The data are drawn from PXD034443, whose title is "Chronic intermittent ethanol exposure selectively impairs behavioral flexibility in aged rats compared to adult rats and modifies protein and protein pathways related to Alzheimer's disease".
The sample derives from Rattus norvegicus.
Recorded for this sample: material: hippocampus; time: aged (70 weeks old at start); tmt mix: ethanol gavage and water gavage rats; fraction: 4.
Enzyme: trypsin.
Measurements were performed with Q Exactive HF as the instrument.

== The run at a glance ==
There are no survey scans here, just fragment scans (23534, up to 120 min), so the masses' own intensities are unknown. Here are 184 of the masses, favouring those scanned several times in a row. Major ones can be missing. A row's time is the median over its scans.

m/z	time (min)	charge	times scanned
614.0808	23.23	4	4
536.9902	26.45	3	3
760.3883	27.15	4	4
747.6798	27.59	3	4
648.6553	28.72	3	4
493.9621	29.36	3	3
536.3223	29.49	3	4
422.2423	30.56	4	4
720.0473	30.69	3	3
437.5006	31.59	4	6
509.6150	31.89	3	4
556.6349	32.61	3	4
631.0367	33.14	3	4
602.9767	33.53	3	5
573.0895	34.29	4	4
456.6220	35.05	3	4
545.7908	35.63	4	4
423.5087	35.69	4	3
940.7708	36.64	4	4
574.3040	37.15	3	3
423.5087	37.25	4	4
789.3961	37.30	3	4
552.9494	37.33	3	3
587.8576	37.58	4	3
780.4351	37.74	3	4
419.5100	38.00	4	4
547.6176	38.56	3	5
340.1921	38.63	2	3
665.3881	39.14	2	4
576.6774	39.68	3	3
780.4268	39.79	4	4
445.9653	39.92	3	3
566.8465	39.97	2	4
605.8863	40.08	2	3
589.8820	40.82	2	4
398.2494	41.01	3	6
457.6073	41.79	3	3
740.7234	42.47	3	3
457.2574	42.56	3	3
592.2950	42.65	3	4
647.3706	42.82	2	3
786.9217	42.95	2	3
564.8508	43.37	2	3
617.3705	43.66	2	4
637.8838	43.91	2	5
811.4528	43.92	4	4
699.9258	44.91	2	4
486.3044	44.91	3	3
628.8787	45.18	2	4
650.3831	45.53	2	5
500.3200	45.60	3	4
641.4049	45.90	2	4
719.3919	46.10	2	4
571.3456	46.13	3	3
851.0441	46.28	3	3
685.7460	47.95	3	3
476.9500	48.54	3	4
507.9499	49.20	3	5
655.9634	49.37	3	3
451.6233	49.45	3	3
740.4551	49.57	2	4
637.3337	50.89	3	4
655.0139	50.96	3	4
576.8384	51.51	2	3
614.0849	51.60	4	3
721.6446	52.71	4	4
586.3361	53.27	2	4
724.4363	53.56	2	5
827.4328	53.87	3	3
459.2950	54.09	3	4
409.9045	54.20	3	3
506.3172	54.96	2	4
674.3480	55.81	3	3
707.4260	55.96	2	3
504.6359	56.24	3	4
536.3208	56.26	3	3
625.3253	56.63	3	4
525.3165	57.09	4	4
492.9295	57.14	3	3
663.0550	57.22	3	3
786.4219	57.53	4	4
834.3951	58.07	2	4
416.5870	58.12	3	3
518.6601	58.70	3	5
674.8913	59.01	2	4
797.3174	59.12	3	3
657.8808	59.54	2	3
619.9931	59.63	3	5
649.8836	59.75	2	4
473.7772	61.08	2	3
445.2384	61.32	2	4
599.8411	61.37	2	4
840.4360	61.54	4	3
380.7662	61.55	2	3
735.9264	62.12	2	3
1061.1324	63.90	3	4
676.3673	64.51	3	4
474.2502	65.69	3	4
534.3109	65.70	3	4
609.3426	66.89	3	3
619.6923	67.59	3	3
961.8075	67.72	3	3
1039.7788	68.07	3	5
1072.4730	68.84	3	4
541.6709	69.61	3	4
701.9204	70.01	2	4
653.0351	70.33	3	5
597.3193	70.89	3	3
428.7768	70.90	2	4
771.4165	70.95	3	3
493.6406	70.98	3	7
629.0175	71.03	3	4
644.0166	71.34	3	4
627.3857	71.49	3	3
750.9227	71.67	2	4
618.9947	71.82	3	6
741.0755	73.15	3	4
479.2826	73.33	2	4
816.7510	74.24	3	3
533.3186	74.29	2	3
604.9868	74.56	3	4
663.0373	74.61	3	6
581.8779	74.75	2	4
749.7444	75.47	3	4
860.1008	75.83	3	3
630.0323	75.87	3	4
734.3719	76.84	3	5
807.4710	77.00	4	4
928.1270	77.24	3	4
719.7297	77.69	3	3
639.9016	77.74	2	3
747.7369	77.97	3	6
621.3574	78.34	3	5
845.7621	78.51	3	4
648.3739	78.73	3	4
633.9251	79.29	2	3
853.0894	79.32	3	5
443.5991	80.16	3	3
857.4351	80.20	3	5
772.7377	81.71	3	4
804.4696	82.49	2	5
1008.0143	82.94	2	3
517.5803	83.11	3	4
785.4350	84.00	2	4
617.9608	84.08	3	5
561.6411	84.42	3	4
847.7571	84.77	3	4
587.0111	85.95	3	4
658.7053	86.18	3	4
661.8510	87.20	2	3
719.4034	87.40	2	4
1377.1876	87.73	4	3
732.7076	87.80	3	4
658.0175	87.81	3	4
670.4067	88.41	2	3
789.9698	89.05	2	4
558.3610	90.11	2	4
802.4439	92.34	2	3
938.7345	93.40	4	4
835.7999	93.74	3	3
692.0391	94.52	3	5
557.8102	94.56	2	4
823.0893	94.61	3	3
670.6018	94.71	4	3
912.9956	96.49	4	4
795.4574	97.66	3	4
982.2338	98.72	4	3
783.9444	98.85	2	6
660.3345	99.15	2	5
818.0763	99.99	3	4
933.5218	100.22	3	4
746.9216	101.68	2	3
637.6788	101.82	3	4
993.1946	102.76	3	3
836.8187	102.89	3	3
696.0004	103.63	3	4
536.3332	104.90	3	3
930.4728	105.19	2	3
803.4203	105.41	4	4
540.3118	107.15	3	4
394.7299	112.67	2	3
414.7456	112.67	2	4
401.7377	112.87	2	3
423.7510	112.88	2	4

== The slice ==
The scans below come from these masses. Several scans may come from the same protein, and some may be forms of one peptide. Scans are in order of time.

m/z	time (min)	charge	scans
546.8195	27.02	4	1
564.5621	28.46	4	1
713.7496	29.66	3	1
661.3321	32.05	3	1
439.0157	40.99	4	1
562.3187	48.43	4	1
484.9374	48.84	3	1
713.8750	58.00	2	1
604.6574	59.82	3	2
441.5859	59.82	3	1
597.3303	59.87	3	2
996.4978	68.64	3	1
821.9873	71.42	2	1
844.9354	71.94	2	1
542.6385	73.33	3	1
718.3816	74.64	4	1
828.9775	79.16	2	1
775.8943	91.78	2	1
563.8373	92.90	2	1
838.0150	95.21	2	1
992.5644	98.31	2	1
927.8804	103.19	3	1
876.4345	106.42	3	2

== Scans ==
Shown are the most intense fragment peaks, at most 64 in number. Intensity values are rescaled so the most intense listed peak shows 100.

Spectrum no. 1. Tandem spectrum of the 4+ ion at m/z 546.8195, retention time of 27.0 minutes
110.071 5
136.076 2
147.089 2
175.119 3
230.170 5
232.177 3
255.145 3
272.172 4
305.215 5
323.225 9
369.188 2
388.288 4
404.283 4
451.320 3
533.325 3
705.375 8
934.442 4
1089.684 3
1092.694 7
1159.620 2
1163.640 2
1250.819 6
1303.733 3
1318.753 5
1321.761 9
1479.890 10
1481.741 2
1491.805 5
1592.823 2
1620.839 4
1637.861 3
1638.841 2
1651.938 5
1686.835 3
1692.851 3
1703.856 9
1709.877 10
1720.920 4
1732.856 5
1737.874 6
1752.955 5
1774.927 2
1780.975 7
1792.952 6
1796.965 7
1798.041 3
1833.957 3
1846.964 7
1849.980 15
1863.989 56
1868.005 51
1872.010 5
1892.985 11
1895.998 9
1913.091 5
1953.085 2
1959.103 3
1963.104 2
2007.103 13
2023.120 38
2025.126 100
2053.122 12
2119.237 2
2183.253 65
Rank 1: (tmtpro)-VEGDNDK(tmtpro)K(tmtpro)NPR (prob. 0.90)
Protein: FMR1 autosomal homolog 2 (Fxr2, A0A8J8YNR6)
Peaks accounted for:
m/z 175.12: y1
m/z 255.15: y2-17
m/z 272.17: y2
m/z 305.22: whole tag
m/z 369.19: y3-17
m/z 404.28: b1
m/z 533.33: b2
m/z 705.38: b4
m/z 934.44: b6
m/z 1250.82: y5
m/z 1479.89: y7
m/z 1651.94: y9
m/z 1780.98: y10
m/z 1913.09: b9

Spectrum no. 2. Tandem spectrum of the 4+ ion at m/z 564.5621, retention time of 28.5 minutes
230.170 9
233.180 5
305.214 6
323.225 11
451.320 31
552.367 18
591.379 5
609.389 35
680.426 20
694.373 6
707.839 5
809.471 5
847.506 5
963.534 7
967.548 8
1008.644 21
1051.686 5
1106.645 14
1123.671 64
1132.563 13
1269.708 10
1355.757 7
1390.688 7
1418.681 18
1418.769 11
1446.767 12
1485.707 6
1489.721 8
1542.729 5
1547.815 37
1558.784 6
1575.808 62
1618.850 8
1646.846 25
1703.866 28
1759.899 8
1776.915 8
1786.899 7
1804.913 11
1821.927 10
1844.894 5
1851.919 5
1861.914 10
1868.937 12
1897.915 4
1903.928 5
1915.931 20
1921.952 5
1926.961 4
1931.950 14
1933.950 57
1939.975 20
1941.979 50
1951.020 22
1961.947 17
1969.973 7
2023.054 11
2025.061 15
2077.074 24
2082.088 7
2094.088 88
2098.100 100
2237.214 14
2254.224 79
Rank 1: (tmtpro)-RK(tmtpro)DDYC(cam)EAGTK(tmtpro) (prob. 0.99)
Protein: Leucine-rich repeat transmembrane protein FLRT2 (Flrt2, D3ZTV3)
Peaks accounted for:
m/z 305.21: whole tag
m/z 451.32: y1
m/z 552.37: y2
m/z 591.38: y3-18
m/z 609.39: y3
m/z 680.43: y4
m/z 809.47: y5
m/z 1008.64: b3
m/z 1106.65: b4-17
m/z 1123.67: b4
m/z 1132.56: y7
m/z 1269.71: b5-17
m/z 1418.77: a6
m/z 1446.77: b6
m/z 1547.82: a7
m/z 1558.78: b7-17
m/z 1575.81: b7
m/z 1618.85: a8
m/z 1646.85: b8
m/z 1703.87: b9
m/z 1776.92: y10-18
m/z 1786.90: b10-18
m/z 1804.91: b10

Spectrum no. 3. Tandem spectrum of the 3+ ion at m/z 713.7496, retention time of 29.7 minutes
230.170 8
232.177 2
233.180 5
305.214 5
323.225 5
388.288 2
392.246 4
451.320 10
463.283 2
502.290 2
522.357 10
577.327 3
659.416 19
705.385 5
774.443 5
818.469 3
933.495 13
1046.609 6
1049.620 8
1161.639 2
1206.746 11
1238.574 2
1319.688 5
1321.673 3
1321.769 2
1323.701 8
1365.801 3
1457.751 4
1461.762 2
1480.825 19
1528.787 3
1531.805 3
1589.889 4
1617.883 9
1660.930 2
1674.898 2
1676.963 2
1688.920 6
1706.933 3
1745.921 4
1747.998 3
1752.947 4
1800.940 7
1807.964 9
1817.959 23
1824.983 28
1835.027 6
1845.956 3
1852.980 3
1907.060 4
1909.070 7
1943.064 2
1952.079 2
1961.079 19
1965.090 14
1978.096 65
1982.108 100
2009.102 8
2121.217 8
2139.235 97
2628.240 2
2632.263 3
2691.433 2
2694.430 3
Rank 1: (tmtpro)-SANQLDK(tmtpro)DHAK(tmtpro) (prob. 0.99)
Protein: MTSS I-BAR domain containing 2 (Mtss2, D4A3S6)
Peaks accounted for:
m/z 305.21: whole tag
m/z 392.25: b1
m/z 451.32: y1
m/z 463.28: b2
m/z 522.36: y2
m/z 577.33: b3
m/z 659.42: y3
m/z 705.39: b4
m/z 774.44: y4
m/z 818.47: b5
m/z 933.50: b6
m/z 1206.75: y5
m/z 1321.77: y6
m/z 1365.80: b7
m/z 1480.83: b8
m/z 1589.89: a9
m/z 1617.88: b9
m/z 1660.93: a10
m/z 1676.96: y9
m/z 1688.92: b10
m/z 1748.00: y10
m/z 2139.24: p

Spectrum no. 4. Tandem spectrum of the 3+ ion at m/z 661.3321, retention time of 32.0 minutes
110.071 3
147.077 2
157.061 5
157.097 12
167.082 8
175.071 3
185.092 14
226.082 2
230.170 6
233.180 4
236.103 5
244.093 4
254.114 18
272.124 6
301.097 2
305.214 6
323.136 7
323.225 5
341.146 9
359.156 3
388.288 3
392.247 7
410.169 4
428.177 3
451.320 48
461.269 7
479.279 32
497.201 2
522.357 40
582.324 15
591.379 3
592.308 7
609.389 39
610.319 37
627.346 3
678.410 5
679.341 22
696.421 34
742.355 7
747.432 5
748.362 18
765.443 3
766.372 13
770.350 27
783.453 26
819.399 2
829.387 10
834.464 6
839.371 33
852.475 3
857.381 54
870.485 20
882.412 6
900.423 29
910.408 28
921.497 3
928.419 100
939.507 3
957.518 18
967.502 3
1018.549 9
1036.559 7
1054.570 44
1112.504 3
Rank 1: (tmtpro)-SSMC(cam)SAPSSSSSAK(tmtpro) (prob. 0.99)
Protein: MTSS I-BAR domain containing 2 (Mtss2, D4A3S6)
Peaks accounted for:
m/z 147.08: int SS-28
m/z 157.06: int SS-18
m/z 157.10: int PS-28
m/z 167.08: int PS-18
m/z 175.07: int SS
m/z 185.09: int PS
m/z 254.11: int PSS-18
m/z 272.12: int PSS
m/z 305.21: whole tag
m/z 359.16: int PSSS
m/z 392.25: b1
m/z 451.32: y1
m/z 461.27: b2-18
m/z 479.28: b2
m/z 522.36: y2
m/z 582.32: a3
m/z 591.38: y3-18
m/z 592.31: b3-18
m/z 609.39: y3
m/z 610.32: b3
m/z 678.41: y4-18
m/z 696.42: y4
m/z 742.36: a4
m/z 765.44: y5-18
m/z 770.35: b4
m/z 783.45: y5
m/z 829.39: a5
m/z 839.37: b5-18
m/z 852.48: y6-18
m/z 857.38: b5
m/z 870.49: y6
m/z 900.42: a6
m/z 910.41: b6-18
m/z 928.42: b6
m/z 939.51: y7-18
m/z 957.52: y7
m/z 1036.56: y8-18
m/z 1054.57: y8
m/z 1112.50: b8

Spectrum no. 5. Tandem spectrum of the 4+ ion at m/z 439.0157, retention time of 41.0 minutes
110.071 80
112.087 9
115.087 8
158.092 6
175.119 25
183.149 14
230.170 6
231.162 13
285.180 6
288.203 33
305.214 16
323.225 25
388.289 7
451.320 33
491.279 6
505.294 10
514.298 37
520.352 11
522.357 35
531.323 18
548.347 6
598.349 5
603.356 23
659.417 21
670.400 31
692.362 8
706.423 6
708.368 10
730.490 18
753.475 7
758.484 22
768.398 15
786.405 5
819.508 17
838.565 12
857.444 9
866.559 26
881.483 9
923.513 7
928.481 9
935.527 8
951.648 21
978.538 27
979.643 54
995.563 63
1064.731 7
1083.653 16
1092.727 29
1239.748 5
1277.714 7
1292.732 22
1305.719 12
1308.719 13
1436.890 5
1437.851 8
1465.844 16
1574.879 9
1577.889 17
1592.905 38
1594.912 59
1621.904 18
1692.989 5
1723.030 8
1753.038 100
Rank 1: (tmtpro)-RSPIPLDRPELR (prob. 0.99)
Protein: Regulating synaptic membrane exocytosis protein 2 (Rims2, Q9JIS1)
Peaks accounted for:
m/z 112.09: immonium R-17
m/z 158.09: y1-17
m/z 175.12: y1
m/z 231.16: b1^2+
m/z 288.20: y2
m/z 305.21: whole tag
m/z 514.30: y4
m/z 520.35: a2
m/z 531.32: b2-17
m/z 548.35: b2
m/z 603.36: y10^2+
m/z 670.40: y5
m/z 708.37: int PLDRPE
m/z 730.49: a4
m/z 758.48: b4
m/z 768.40: y6-17
m/z 881.48: y7-17
m/z 978.54: y8-17
m/z 995.56: y8
m/z 1083.65: b7
m/z 1239.75: b8
m/z 1292.73: y11
m/z 1437.85: a10
m/z 1465.84: b10
m/z 1753.04: p

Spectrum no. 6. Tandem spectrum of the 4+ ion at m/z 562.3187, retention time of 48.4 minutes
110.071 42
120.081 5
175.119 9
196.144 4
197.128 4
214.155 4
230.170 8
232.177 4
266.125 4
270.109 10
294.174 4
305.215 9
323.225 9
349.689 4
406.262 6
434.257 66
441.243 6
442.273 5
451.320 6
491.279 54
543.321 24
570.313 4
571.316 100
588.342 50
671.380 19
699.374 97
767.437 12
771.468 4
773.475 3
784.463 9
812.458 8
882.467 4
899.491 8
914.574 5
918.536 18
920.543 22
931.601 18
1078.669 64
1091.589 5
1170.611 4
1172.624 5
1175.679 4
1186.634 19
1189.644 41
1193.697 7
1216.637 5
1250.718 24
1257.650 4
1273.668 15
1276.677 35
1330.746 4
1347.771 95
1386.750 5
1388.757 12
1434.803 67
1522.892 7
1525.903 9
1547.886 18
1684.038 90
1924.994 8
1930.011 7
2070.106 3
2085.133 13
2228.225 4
Rank 1: (tmtpro)-EHQISPGDFPNLK(tmtpro)R (prob. 0.99)
Protein: EH domain-containing protein 3 (Ehd3, Q8R491)
Peaks accounted for:
m/z 110.07: immonium H
m/z 120.08: immonium F
m/z 175.12: y1
m/z 266.13: int HQ
m/z 270.11: int PGD
m/z 305.22: whole tag
m/z 406.26: a1
m/z 434.26: b1
m/z 441.24: b5-18^2+
m/z 543.32: a2
m/z 571.32: b2
m/z 588.34: y7-18^2+
m/z 671.38: a3
m/z 699.37: b3
m/z 784.46: a4
m/z 812.46: b4
m/z 882.47: b5-17
m/z 899.49: b5
m/z 914.57: y5-17
m/z 931.60: y5
m/z 1078.67: y6
m/z 1175.68: y7-18
m/z 1193.70: y7
m/z 1250.72: y8
m/z 1330.75: y9-17
m/z 1347.77: y9
m/z 1434.80: y10
m/z 1547.89: y11

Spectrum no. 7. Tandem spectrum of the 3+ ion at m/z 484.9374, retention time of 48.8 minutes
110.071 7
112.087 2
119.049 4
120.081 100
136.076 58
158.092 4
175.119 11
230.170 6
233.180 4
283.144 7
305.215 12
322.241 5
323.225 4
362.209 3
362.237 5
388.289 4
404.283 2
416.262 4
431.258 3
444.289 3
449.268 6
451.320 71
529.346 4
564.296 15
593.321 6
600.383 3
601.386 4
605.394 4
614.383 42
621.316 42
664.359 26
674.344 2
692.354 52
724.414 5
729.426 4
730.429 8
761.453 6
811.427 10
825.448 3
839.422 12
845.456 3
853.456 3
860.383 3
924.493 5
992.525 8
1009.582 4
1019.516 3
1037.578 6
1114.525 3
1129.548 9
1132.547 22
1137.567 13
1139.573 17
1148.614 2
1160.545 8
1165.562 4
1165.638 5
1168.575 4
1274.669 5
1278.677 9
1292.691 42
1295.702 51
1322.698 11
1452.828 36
Rank 1: (tmtpro)-GSN(deam)GAFYK(tmtpro) (prob. 0.99)
Protein: FMR1 autosomal homolog 2 (Fxr2, A0A8J8YNR6) (or a close relative)
Peaks accounted for:
m/z 120.08: immonium F
m/z 136.08: immonium Y
m/z 305.22: whole tag
m/z 362.24: b1
m/z 431.26: b2-18
m/z 449.27: b2
m/z 451.32: y1
m/z 564.30: b3
m/z 593.32: a4
m/z 614.38: y2
m/z 621.32: b4
m/z 664.36: a5
m/z 674.34: b5-18
m/z 692.35: b5
m/z 761.45: y3
m/z 811.43: a6
m/z 839.42: b6

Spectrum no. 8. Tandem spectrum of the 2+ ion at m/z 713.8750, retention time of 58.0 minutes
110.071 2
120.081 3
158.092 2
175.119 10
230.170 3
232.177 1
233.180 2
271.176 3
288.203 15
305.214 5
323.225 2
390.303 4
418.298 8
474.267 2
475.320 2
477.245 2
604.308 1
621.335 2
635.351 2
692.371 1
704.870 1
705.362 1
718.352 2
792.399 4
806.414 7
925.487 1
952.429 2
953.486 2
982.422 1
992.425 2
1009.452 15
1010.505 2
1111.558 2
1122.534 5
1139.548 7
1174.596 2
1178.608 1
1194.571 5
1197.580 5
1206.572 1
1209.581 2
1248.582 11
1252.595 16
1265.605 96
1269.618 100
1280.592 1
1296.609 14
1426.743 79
Rank 1: (tmtpro)-IGC(cam)GNFGELR (prob. 0.99)
Protein: Casein kinase I isoform gamma-3 (Csnk1g3, Q62763) (or a close relative)
Peaks accounted for:
m/z 120.08: immonium F
m/z 158.09: y1-17
m/z 175.12: y1
m/z 271.18: y2-17
m/z 288.20: y2
m/z 305.21: whole tag
m/z 390.30: a1
m/z 418.30: b1
m/z 474.27: y4
m/z 475.32: b2
m/z 604.31: y5-17
m/z 621.34: y5
m/z 635.35: b3
m/z 692.37: b4
m/z 704.87: p-18^2+
m/z 705.36: p-17^2+
m/z 718.35: y6-17
m/z 792.40: y7
m/z 806.41: b5
m/z 925.49: a6
m/z 952.43: y8
m/z 953.49: b6
m/z 992.43: y9-17
m/z 1009.45: y9
m/z 1010.51: b7
m/z 1111.56: a8
m/z 1139.55: b8
m/z 1426.74: p

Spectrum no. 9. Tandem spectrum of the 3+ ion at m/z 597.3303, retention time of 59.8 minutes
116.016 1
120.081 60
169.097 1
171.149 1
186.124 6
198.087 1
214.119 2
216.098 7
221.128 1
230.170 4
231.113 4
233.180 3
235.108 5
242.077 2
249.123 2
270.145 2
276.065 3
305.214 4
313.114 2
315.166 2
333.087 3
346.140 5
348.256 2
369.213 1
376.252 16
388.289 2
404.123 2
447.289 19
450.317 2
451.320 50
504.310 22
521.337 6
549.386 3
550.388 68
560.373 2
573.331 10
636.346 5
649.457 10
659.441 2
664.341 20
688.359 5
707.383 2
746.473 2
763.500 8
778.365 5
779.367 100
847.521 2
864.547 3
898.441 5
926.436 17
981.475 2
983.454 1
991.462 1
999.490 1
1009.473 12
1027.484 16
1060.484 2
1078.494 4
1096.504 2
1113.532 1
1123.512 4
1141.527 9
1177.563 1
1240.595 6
Rank 1: (tmtpro)-AAGC(cam)DFTNVVK(tmtpro) (prob. 0.99)
Protein: 2-iminobutanoate/2-iminopropanoate deaminase (Rida, P52759)
Peaks accounted for:
m/z 120.08: immonium F
m/z 186.12: int NV-28
m/z 198.09: int TN-18
m/z 214.12: int NV
m/z 216.10: int TN
m/z 221.13: int FT-28
m/z 231.11: int FT-18
m/z 249.12: int FT
m/z 276.07: int C(cam)D
m/z 305.21: whole tag
m/z 315.17: int TNV
m/z 333.09: int GC(cam)D
m/z 348.26: a1
m/z 376.25: b1
m/z 404.12: int AGC(cam)D
m/z 447.29: b2
m/z 451.32: y1
m/z 504.31: b3
m/z 550.39: y2
m/z 636.35: a4
m/z 649.46: y3
m/z 664.34: b4
m/z 746.47: y4-17
m/z 763.50: y4
m/z 779.37: b5
m/z 847.52: y5-17
m/z 864.55: y5
m/z 898.44: a6
m/z 926.44: b6
m/z 999.49: a7
m/z 1009.47: b7-18
m/z 1027.48: b7
m/z 1113.53: a8
m/z 1123.51: b8-18
m/z 1141.53: b8
m/z 1240.60: b9

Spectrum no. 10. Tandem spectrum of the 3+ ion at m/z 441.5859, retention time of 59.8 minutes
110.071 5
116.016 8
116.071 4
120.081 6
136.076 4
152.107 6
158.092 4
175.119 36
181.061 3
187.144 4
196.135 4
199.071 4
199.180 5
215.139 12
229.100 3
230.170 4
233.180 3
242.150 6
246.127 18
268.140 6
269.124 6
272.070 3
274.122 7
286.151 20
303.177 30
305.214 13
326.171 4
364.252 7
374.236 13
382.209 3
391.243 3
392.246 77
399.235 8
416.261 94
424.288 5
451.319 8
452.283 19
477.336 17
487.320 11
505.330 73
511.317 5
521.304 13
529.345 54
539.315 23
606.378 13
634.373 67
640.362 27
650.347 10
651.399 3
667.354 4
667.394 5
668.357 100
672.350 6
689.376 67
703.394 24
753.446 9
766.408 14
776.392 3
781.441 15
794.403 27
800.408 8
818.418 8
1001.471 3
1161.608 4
Rank 1: (tmtpro)-SLEC(cam)IIQR (prob. 0.99)
Protein: Inositol polyphosphate-4-phosphatase type I A (Inpp4a, Q62784)
Peaks accounted for:
m/z 158.09: y1-17
m/z 175.12: y1
m/z 242.15: int IQ
m/z 246.13: int C(cam)I-28
m/z 274.12: int C(cam)I
m/z 286.15: y2-17
m/z 303.18: y2
m/z 305.21: whole tag
m/z 364.25: a1
m/z 392.25: b1
m/z 399.24: y3-17
m/z 416.26: y3
m/z 477.34: a2
m/z 487.32: b2-18
m/z 505.33: b2
m/z 529.35: y4
m/z 606.38: a3
m/z 634.37: b3
m/z 672.35: y5-17
m/z 689.38: y5
m/z 766.41: a4
m/z 776.39: b4-18
m/z 794.40: b4
m/z 800.41: y6-18
m/z 818.42: y6

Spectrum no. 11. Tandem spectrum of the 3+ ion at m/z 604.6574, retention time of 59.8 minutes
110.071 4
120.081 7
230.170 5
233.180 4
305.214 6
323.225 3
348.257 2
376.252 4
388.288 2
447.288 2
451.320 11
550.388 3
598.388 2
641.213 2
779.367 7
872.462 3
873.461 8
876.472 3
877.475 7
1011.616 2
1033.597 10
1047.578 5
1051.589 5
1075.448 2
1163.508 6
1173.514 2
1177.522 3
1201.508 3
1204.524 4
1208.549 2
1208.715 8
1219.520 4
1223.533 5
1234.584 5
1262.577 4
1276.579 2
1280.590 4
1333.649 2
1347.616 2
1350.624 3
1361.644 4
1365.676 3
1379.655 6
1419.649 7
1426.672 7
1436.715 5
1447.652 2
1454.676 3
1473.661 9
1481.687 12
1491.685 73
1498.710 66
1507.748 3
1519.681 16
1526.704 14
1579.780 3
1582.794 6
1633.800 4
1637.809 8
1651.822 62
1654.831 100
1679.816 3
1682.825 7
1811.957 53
Rank 1: (tmtpro)-AAGC(cam)DFTNVVK(tmtpro) with a sodium ion in place of a proton (+21.982 Da); the site is not settled (prob. 0.40)
Protein: 2-iminobutanoate/2-iminopropanoate deaminase (Rida, P52759), if the peptide is right
Peaks accounted for:
m/z 120.08: immonium F
m/z 305.21: whole tag
m/z 348.26: a1
m/z 376.25: b1
m/z 447.29: b2
m/z 451.32: y1
m/z 550.39: y2
m/z 1011.62: y6
m/z 1163.51: b8
m/z 1234.58: a9
m/z 1262.58: b9
m/z 1333.65: a10
m/z 1361.64: b10
m/z 1365.68: y9
m/z 1436.72: y10
m/z 1811.96: p

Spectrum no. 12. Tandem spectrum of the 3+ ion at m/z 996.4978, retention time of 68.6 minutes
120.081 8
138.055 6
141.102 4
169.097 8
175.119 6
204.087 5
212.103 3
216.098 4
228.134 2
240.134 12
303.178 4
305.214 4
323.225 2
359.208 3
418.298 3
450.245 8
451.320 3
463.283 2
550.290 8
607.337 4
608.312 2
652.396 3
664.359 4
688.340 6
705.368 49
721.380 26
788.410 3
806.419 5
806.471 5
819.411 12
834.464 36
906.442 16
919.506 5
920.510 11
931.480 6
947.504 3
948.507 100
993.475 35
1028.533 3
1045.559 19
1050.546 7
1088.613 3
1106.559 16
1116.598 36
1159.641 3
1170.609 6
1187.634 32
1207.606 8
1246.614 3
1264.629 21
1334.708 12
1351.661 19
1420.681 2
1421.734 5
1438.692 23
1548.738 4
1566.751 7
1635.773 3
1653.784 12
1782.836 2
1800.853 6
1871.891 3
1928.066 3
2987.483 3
Rank 1: (tmtpro)-GTGSGGLNPAAFSQSSGTLSSNPGTFQR (prob. 0.99)
Protein: Decreased expression in renal and prostate cancer protein (Derpc, B2RYL1)
Peaks accounted for:
m/z 120.08: immonium F
m/z 141.10: int PA-28
m/z 169.10: int PA
m/z 175.12: y1
m/z 212.10: int NP
m/z 216.10: int SQ
m/z 228.13: int LN
m/z 240.13: int PAA
m/z 303.18: y2
m/z 305.21: whole tag
m/z 450.25: y3
m/z 463.28: b2
m/z 607.34: b4
m/z 608.31: y5
m/z 664.36: b5
m/z 688.34: y6-17
m/z 705.37: y6
m/z 721.38: b6
m/z 806.47: a7
m/z 819.41: y7
m/z 834.46: b7
m/z 906.44: y8
m/z 920.51: a8
m/z 931.48: b8-17
m/z 948.51: b8
m/z 993.48: y9
m/z 1028.53: b9-17
m/z 1045.56: b9
m/z 1106.56: y10
m/z 1116.60: b10
m/z 1159.64: a11
m/z 1170.61: b11-17
m/z 1187.63: b11
m/z 1207.61: y11
m/z 1246.61: y12-18
m/z 1264.63: y12
m/z 1334.71: b12
m/z 1351.66: y13
m/z 1420.68: y14-18
m/z 1421.73: b13
m/z 1438.69: y14
m/z 1548.74: y15-18
m/z 1566.75: y15
m/z 1635.77: y16-18
m/z 1653.78: y16
m/z 1782.84: y17-18
m/z 1800.85: y17
m/z 1871.89: y18
m/z 2987.48: p

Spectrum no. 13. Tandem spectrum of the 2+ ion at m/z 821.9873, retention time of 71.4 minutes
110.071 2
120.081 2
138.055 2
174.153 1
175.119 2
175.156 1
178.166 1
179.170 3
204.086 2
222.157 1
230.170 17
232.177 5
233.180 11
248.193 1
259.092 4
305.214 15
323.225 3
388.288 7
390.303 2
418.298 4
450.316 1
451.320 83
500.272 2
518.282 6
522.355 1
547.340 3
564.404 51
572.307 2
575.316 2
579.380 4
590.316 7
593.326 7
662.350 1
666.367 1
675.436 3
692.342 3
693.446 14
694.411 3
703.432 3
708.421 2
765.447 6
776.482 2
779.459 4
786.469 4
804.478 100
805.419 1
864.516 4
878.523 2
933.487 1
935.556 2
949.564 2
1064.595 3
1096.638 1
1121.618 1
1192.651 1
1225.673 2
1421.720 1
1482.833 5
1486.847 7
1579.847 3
Rank 1: (tmtpro)-IEFAVAEGAK(tmtpro) (prob. 0.99)
Protein: Serine/threonine-protein kinase N2 (Pkn2, O08874)
Peaks accounted for:
m/z 120.08: immonium F
m/z 305.21: whole tag
m/z 390.30: a1
m/z 418.30: b1
m/z 451.32: y1
m/z 522.36: y2
m/z 547.34: b2
m/z 579.38: y3
m/z 694.41: b3
m/z 708.42: y4
m/z 765.45: b4
m/z 779.46: y5
m/z 864.52: b5
m/z 878.52: y6
m/z 935.56: b6
m/z 949.56: y7
m/z 1064.60: b7
m/z 1096.64: y8
m/z 1121.62: b8
m/z 1192.65: b9
m/z 1225.67: y9

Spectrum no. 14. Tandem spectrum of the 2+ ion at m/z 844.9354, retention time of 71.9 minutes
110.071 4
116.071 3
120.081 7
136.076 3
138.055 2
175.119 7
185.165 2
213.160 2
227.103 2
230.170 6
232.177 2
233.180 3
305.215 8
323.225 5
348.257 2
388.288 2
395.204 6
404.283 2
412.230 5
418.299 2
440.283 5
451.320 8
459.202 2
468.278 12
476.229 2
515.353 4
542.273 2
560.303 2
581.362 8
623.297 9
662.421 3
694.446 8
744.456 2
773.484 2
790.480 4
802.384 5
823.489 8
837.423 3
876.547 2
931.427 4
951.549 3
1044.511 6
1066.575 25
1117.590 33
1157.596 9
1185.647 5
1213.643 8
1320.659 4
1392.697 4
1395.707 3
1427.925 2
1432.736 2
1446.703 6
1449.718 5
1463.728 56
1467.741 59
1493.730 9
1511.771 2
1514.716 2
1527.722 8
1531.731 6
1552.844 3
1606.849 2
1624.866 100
Rank 1: (tmtpro)-YLLEQDFPGM(ox)R (prob. 0.99)
Protein: EH domain-containing protein 3 (Ehd3, Q8R491)
Peaks accounted for:
m/z 120.08: immonium F
m/z 136.08: immonium Y
m/z 175.12: y1
m/z 305.22: whole tag
m/z 412.23: y4-64
m/z 440.28: a1
m/z 459.20: y4-17
m/z 468.28: b1
m/z 476.23: y4
m/z 581.36: b2
m/z 623.30: y5
m/z 694.45: b3
m/z 802.38: y7-64
m/z 823.49: b4
m/z 931.43: y8-64
m/z 951.55: b5
m/z 1044.51: y9-64
m/z 1066.58: b6
m/z 1157.60: y10-64
m/z 1185.65: a7
m/z 1213.64: b7

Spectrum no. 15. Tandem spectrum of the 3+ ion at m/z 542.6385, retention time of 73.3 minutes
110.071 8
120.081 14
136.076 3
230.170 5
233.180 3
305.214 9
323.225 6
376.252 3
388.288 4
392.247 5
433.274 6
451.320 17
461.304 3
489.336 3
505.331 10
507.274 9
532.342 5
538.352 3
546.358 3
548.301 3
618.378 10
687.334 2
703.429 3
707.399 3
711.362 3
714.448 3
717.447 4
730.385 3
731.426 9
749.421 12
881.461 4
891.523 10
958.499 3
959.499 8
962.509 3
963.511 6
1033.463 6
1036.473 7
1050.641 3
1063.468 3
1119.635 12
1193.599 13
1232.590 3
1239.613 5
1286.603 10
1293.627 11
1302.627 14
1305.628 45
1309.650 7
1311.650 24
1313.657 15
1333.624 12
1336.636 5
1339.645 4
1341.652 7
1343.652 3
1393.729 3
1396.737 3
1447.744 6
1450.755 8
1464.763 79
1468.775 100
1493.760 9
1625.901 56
Rank 1: not identified

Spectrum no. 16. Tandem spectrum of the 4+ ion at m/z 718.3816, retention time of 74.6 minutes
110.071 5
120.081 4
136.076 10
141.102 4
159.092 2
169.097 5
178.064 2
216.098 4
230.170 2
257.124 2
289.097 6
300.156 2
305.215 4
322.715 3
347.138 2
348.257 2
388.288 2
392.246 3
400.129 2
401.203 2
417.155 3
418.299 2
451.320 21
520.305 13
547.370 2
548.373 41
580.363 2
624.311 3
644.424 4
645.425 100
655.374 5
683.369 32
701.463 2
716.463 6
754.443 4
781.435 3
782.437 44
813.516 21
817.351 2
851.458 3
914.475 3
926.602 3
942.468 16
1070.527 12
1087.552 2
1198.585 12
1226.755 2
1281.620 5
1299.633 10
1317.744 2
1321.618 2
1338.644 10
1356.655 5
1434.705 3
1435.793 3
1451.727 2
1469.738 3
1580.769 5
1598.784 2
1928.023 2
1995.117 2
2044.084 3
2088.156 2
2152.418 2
Rank 1: (tmtpro)-SQYVC(cam)QQTGLEMSQLPAPPK(tmtpro) (prob. 0.99)
Protein: MICOS complex subunit MIC13 (Micos13, M0R719)
Peaks accounted for:
m/z 136.08: immonium Y
m/z 141.10: int PA-28
m/z 169.10: int PA
m/z 216.10: int SQ
m/z 257.12: int QQ
m/z 289.10: int C(cam)Q
m/z 300.16: int GLE
m/z 305.22: whole tag
m/z 347.14: int MSQ
m/z 392.25: b1
m/z 401.20: int TGLE
m/z 417.16: int C(cam)QQ
m/z 451.32: y1
m/z 520.31: b2
m/z 548.37: y2
m/z 645.43: y3
m/z 655.37: a3
m/z 683.37: b3
m/z 716.46: y4
m/z 754.44: a4
m/z 782.44: b4
m/z 813.52: y5
m/z 914.48: a5
m/z 926.60: y6
m/z 942.47: b5
m/z 1070.53: b6
m/z 1198.59: b7
m/z 1281.62: b8-18
m/z 1299.63: b8
m/z 1338.64: b9-18
m/z 1356.66: b9
m/z 1451.73: b10-18
m/z 1469.74: b10
m/z 1580.77: b11-18
m/z 1598.78: b11

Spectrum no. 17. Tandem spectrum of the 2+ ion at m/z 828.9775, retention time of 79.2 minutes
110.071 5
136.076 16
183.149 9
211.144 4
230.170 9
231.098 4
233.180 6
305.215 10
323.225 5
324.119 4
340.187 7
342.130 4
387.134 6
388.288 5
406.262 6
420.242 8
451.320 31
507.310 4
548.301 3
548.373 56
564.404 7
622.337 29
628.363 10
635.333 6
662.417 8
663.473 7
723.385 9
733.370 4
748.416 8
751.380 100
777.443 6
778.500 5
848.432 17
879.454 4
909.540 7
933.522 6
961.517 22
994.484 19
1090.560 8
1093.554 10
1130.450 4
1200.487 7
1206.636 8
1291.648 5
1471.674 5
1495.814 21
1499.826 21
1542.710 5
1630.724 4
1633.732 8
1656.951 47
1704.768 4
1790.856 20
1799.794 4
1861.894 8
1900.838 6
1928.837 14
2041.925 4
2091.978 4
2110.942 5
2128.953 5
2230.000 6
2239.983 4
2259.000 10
Rank 1: (tmtpro)-DQSIMDVLK(tmtpro) (prob. 0.99)
Protein: E3 ubiquitin-protein ligase (Ubr3, D4A7F0)
Peaks accounted for:
m/z 305.22: whole tag
m/z 420.24: b1
m/z 451.32: y1
m/z 548.30: b2
m/z 564.40: y2
m/z 635.33: b3
m/z 663.47: y3
m/z 748.42: b4
m/z 778.50: y4
m/z 879.45: b5
m/z 909.54: y5
m/z 994.48: b6
m/z 1093.55: b7
m/z 1206.64: b8
m/z 1656.95: p

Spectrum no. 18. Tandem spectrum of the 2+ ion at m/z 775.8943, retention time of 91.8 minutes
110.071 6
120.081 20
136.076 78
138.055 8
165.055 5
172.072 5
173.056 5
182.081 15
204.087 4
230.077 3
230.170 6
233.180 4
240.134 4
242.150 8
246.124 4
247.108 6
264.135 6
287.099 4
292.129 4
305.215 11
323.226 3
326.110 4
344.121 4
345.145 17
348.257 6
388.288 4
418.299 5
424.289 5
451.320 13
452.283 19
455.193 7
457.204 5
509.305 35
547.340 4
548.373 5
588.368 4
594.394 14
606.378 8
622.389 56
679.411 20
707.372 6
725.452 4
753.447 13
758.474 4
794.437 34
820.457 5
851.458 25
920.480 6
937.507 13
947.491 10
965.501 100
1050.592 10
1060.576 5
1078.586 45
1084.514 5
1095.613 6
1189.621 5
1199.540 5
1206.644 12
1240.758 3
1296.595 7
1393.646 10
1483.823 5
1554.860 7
Rank 1: (tmtpro)-FGIGDGNLQYY (prob. 0.99)
Protein: Glycylpeptide N-tetradecanoyltransferase (Nmt2, A0A8I5ZLL5)
Peaks accounted for:
m/z 120.08: immonium F
m/z 136.08: immonium Y
m/z 172.07: int GN
m/z 173.06: int GD
m/z 182.08: y1
m/z 230.08: int GDG
m/z 242.15: int LQ
m/z 264.14: int QY-28
m/z 287.10: int DGN
m/z 292.13: int QY
m/z 305.22: whole tag
m/z 344.12: int GDGN
m/z 345.15: y2
m/z 424.29: a1
m/z 452.28: b1
m/z 455.19: y3-18
m/z 509.31: b2
m/z 594.39: a3
m/z 622.39: b3
m/z 679.41: b4
m/z 794.44: b5
m/z 851.46: b6
m/z 937.51: a7
m/z 947.49: b7-18
m/z 965.50: b7
m/z 1050.59: a8
m/z 1060.58: b8-18
m/z 1078.59: b8
m/z 1189.62: b9-17
m/z 1206.64: b9

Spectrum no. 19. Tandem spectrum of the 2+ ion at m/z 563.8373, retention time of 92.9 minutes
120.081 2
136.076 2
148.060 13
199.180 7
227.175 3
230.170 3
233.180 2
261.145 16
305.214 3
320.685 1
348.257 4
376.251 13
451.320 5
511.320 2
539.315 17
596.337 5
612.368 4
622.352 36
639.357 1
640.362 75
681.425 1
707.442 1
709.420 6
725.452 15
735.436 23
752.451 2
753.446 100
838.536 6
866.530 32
Rank 1: (tmtpro)-AYTLLIE (prob. 0.95)
Protein: Lethal(2) giant larvae protein homolog 1 (Llgl1, G3V6I1)
Peaks accounted for:
m/z 136.08: immonium Y
m/z 148.06: y1
m/z 199.18: int LL-28
m/z 227.18: int LL
m/z 261.15: y2
m/z 305.21: whole tag
m/z 348.26: a1
m/z 376.25: b1
m/z 511.32: a2
m/z 539.32: b2
m/z 612.37: a3
m/z 622.35: b3-18
m/z 640.36: b3
m/z 725.45: a4
m/z 735.44: b4-18
m/z 753.45: b4
m/z 838.54: a5
m/z 866.53: b5

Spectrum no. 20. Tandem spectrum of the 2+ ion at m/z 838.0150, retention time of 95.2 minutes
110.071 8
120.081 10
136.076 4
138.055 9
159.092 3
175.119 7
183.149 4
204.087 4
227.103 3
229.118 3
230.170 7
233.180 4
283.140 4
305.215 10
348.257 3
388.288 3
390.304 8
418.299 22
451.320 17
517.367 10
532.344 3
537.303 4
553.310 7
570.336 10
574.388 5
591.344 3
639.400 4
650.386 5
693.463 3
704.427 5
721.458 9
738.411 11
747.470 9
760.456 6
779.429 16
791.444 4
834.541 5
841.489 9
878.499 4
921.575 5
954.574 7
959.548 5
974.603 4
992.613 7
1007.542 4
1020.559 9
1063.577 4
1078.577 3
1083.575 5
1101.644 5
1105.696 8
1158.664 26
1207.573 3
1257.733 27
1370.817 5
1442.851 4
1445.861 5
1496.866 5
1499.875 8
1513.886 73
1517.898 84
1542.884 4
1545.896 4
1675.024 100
Rank 1: (tmtpro)-LVGFISAIPANIR (prob. 0.99)
Protein: Glycylpeptide N-tetradecanoyltransferase (Nmt2, A0A8I5ZLL5)
Peaks accounted for:
m/z 120.08: immonium F
m/z 175.12: y1
m/z 283.14: int PAN
m/z 305.22: whole tag
m/z 390.30: a1
m/z 418.30: b1
m/z 517.37: b2
m/z 553.31: y5-17
m/z 570.34: y5
m/z 574.39: b3
m/z 693.46: a4
m/z 721.46: b4
m/z 834.54: b5
m/z 841.49: y8
m/z 921.58: b6
m/z 954.57: y9
m/z 974.60: b7-18
m/z 992.61: b7
m/z 1101.64: y10
m/z 1105.70: b8
m/z 1158.66: y11
m/z 1257.73: y12
m/z 1675.02: p

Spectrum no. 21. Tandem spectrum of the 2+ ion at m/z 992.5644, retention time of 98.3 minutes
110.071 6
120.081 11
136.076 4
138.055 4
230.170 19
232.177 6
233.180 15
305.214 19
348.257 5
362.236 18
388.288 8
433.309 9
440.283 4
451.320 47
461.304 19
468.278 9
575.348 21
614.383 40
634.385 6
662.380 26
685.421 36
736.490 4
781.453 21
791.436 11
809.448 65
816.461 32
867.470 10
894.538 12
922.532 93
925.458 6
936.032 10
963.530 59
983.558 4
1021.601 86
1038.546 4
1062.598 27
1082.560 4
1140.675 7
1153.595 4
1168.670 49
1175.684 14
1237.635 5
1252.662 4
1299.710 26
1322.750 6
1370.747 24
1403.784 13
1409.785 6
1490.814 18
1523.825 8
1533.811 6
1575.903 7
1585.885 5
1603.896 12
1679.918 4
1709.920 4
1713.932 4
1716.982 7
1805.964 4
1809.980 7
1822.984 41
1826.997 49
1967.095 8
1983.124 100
Rank 1: (tmtpro)-GVNSFLVFMAYK(tmtpro) (prob. 0.99)
Protein: Dihydropyrimidinase-related protein 4 (Dpysl4, Q62951)
Peaks accounted for:
m/z 120.08: immonium F
m/z 136.08: immonium Y
m/z 305.21: whole tag
m/z 362.24: b1
m/z 433.31: a2
m/z 451.32: y1
m/z 461.30: b2
m/z 575.35: b3
m/z 614.38: y2
m/z 634.39: a4
m/z 662.38: b4
m/z 685.42: y3
m/z 781.45: a5
m/z 791.44: b5-18
m/z 809.45: b5
m/z 816.46: y4
m/z 894.54: a6
m/z 922.53: b6
m/z 963.53: y5
m/z 983.56: p-18^2+
m/z 1021.60: b7
m/z 1062.60: y6
m/z 1140.68: a8
m/z 1168.67: b8
m/z 1175.68: y7
m/z 1299.71: b9
m/z 1322.75: y8
m/z 1370.75: b10
m/z 1409.79: y9
m/z 1523.83: y10
m/z 1533.81: b11

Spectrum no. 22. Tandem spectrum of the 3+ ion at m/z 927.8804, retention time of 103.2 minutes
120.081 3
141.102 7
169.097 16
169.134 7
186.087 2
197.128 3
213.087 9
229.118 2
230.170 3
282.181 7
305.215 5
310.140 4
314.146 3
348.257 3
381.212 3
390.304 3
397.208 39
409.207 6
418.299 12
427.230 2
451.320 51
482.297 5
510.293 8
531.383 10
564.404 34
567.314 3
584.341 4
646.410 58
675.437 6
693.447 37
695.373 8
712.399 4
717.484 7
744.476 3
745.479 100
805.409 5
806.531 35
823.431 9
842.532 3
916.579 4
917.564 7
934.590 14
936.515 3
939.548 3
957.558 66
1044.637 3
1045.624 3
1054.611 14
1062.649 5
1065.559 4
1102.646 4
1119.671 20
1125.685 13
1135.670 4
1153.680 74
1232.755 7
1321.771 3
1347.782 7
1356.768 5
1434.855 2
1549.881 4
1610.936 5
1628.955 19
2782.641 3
Rank 1: (tmtpro)-LIDVPDPVPALDLGQQLEIK(tmtpro) (prob. 0.99)
Protein: Homeobox protein cut-like 1 (Cux1, P53565)
Peaks accounted for:
m/z 141.10: int PA-28
m/z 169.10: int PA
m/z 169.13: int VP-28
m/z 186.09: int GQ
m/z 197.13: int VP
m/z 213.09: int PD
m/z 229.12: int ID
m/z 282.18: int PAL
m/z 305.22: whole tag
m/z 310.14: int PDP
m/z 314.15: int GQQ
m/z 390.30: a1
m/z 397.21: int PALD
m/z 409.21: int VPDP
m/z 418.30: b1
m/z 427.23: int LGQQ
m/z 451.32: y1
m/z 510.29: int PALDL
m/z 531.38: b2
m/z 564.40: y2
m/z 567.31: int PALDLG
m/z 646.41: b3
m/z 675.44: y3-18
m/z 693.45: y3
m/z 717.48: a4
m/z 745.48: b4
m/z 806.53: y4
m/z 842.53: b5
m/z 916.58: y5-18
m/z 917.56: y5-17
m/z 934.59: y5
m/z 939.55: b6-18
m/z 957.56: b6
m/z 1044.64: y6-18
m/z 1045.62: y6-17
m/z 1054.61: b7
m/z 1062.65: y6
m/z 1102.65: y7-17
m/z 1119.67: y7
m/z 1125.69: a8
m/z 1135.67: b8-18
m/z 1153.68: b8
m/z 1232.76: y8
m/z 1321.77: b10
m/z 1347.78: y9
m/z 1434.86: b11
m/z 1549.88: b12
m/z 1610.94: y12-18
m/z 1628.96: y12

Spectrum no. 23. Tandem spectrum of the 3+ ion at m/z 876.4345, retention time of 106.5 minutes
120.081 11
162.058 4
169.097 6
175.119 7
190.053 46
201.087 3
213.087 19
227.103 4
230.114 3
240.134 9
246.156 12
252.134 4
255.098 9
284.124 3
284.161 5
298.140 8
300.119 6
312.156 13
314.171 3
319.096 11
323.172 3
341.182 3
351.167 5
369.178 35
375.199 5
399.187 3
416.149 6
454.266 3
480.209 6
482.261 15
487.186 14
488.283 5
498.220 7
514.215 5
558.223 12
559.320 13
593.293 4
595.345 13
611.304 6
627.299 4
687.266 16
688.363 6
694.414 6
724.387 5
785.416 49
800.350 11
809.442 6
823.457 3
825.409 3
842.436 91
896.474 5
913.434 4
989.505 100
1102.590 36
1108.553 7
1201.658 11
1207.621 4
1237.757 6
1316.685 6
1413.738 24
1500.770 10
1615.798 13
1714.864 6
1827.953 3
Rank 1: (ac)-M(ox)EPAAEILVDSPDVIFGPEAIEAR (prob. 0.99)
Protein: Inositol-3-phosphate synthase 1 (Isyna1, Q6AYK3)
Peaks accounted for:
m/z 120.08: immonium F
m/z 162.06: a1
m/z 169.10: int PA
m/z 175.12: y1
m/z 190.05: b1
m/z 201.09: int AE
m/z 213.09: int PD
m/z 227.10: int EP
m/z 240.13: int PAA
m/z 246.16: y2
m/z 255.10: b2-64
m/z 284.12: int GPE
m/z 298.14: int EPA
m/z 300.12: int DSP
m/z 312.16: int PDV
m/z 314.17: int AEI
m/z 319.10: b2
m/z 369.18: int EPAA
m/z 375.20: y3
m/z 399.19: int VDSP
m/z 416.15: b3
m/z 482.26: int PAAEI
m/z 487.19: b4
m/z 488.28: y4
m/z 558.22: b5
m/z 559.32: y5
m/z 595.35: int PAAEIL
m/z 611.30: int PEAIEA
m/z 687.27: b6
m/z 688.36: y6
m/z 785.42: y7
m/z 800.35: b7
m/z 825.41: y8-17
m/z 842.44: y8
m/z 913.43: b8
m/z 989.51: y9
m/z 1102.59: y10
m/z 1201.66: y11
m/z 1316.69: y12
m/z 1413.74: y13
m/z 1500.77: y14
m/z 1615.80: y15
m/z 1714.86: y16
m/z 1827.95: y17

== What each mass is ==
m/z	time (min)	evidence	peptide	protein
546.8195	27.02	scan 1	(tmtpro)-VEGDNDK(tmtpro)K(tmtpro)NPR	Fxr2
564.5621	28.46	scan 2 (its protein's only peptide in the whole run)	(tmtpro)-RK(tmtpro)DDYC(cam)EAGTK(tmtpro)	Flrt2 (rests on one peptide)
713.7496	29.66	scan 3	(tmtpro)-SANQLDK(tmtpro)DHAK(tmtpro)	Mtss2
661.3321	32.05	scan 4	(tmtpro)-SSMC(cam)SAPSSSSSAK(tmtpro)	Mtss2
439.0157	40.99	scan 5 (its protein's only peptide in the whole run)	(tmtpro)-RSPIPLDRPELR	Rims2 (rests on one peptide)
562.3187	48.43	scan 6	(tmtpro)-EHQISPGDFPNLK(tmtpro)R	Ehd3
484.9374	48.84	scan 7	(tmtpro)-GSN(deam)GAFYK(tmtpro)	Fxr2 (or a close relative)
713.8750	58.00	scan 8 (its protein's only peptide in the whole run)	(tmtpro)-IGC(cam)GNFGELR	Csnk1g3 (or a close relative) (rests on one peptide)
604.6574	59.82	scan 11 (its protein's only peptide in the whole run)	(tmtpro)-AAGC(cam)DFTNVVK(tmtpro) plus a sodium ion in place of a proton (+21.982 Da), site not determined (only a guess)	Rida, if the peptide is right (rests on one peptide)
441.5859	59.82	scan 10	(tmtpro)-SLEC(cam)IIQR	Inpp4a
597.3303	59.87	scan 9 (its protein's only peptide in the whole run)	(tmtpro)-AAGC(cam)DFTNVVK(tmtpro)	Rida (rests on one peptide)
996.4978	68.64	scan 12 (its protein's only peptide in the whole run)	(tmtpro)-GTGSGGLNPAAFSQSSGTLSSNPGTFQR	Derpc (rests on one peptide)
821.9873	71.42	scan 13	(tmtpro)-IEFAVAEGAK(tmtpro)	Pkn2
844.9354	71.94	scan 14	(tmtpro)-YLLEQDFPGM(ox)R	Ehd3
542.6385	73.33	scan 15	no label	-
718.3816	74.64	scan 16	(tmtpro)-SQYVC(cam)QQTGLEMSQLPAPPK(tmtpro)	Micos13
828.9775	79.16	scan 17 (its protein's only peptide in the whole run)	(tmtpro)-DQSIMDVLK(tmtpro)	Ubr3 (rests on one peptide)
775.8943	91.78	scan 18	(tmtpro)-FGIGDGNLQYY	Nmt2
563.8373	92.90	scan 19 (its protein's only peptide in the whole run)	(tmtpro)-AYTLLIE	Llgl1 (rests on one peptide)
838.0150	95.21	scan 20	(tmtpro)-LVGFISAIPANIR	Nmt2
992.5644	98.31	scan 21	(tmtpro)-GVNSFLVFMAYK(tmtpro)	Dpysl4
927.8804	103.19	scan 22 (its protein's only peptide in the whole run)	(tmtpro)-LIDVPDPVPALDLGQQLEIK(tmtpro)	Cux1 (rests on one peptide)
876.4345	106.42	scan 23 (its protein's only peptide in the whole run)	(ac)-M(ox)EPAAEILVDSPDVIFGPEAIEAR	Isyna1 (rests on one peptide)

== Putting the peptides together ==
- Scans 1 and 7: 2 peptides of FMR1 autosomal homolog 2 (Fxr2, A0A8J8YNR6). These scans cover residues 94-101 and 402-412 of its 749 residues. 1 of the peptides could also come from a close relative.
- Scans 3 and 4: 2 peptides of MTSS I-BAR domain containing 2 (Mtss2, D4A3S6). These scans cover residues 117-127 and 273-286 of its 750 residues.
- Scans 6 and 14: 2 peptides of EH domain-containing protein 3 (Ehd3, Q8R491). These scans cover residues 77-87 and 345-358 of its 535 residues.
- Scans 18 and 20: 2 peptides of Glycylpeptide N-tetradecanoyltransferase (Nmt2, A0A8I5ZLL5). These scans cover residues 255-267 and 500-510 of its 529 residues.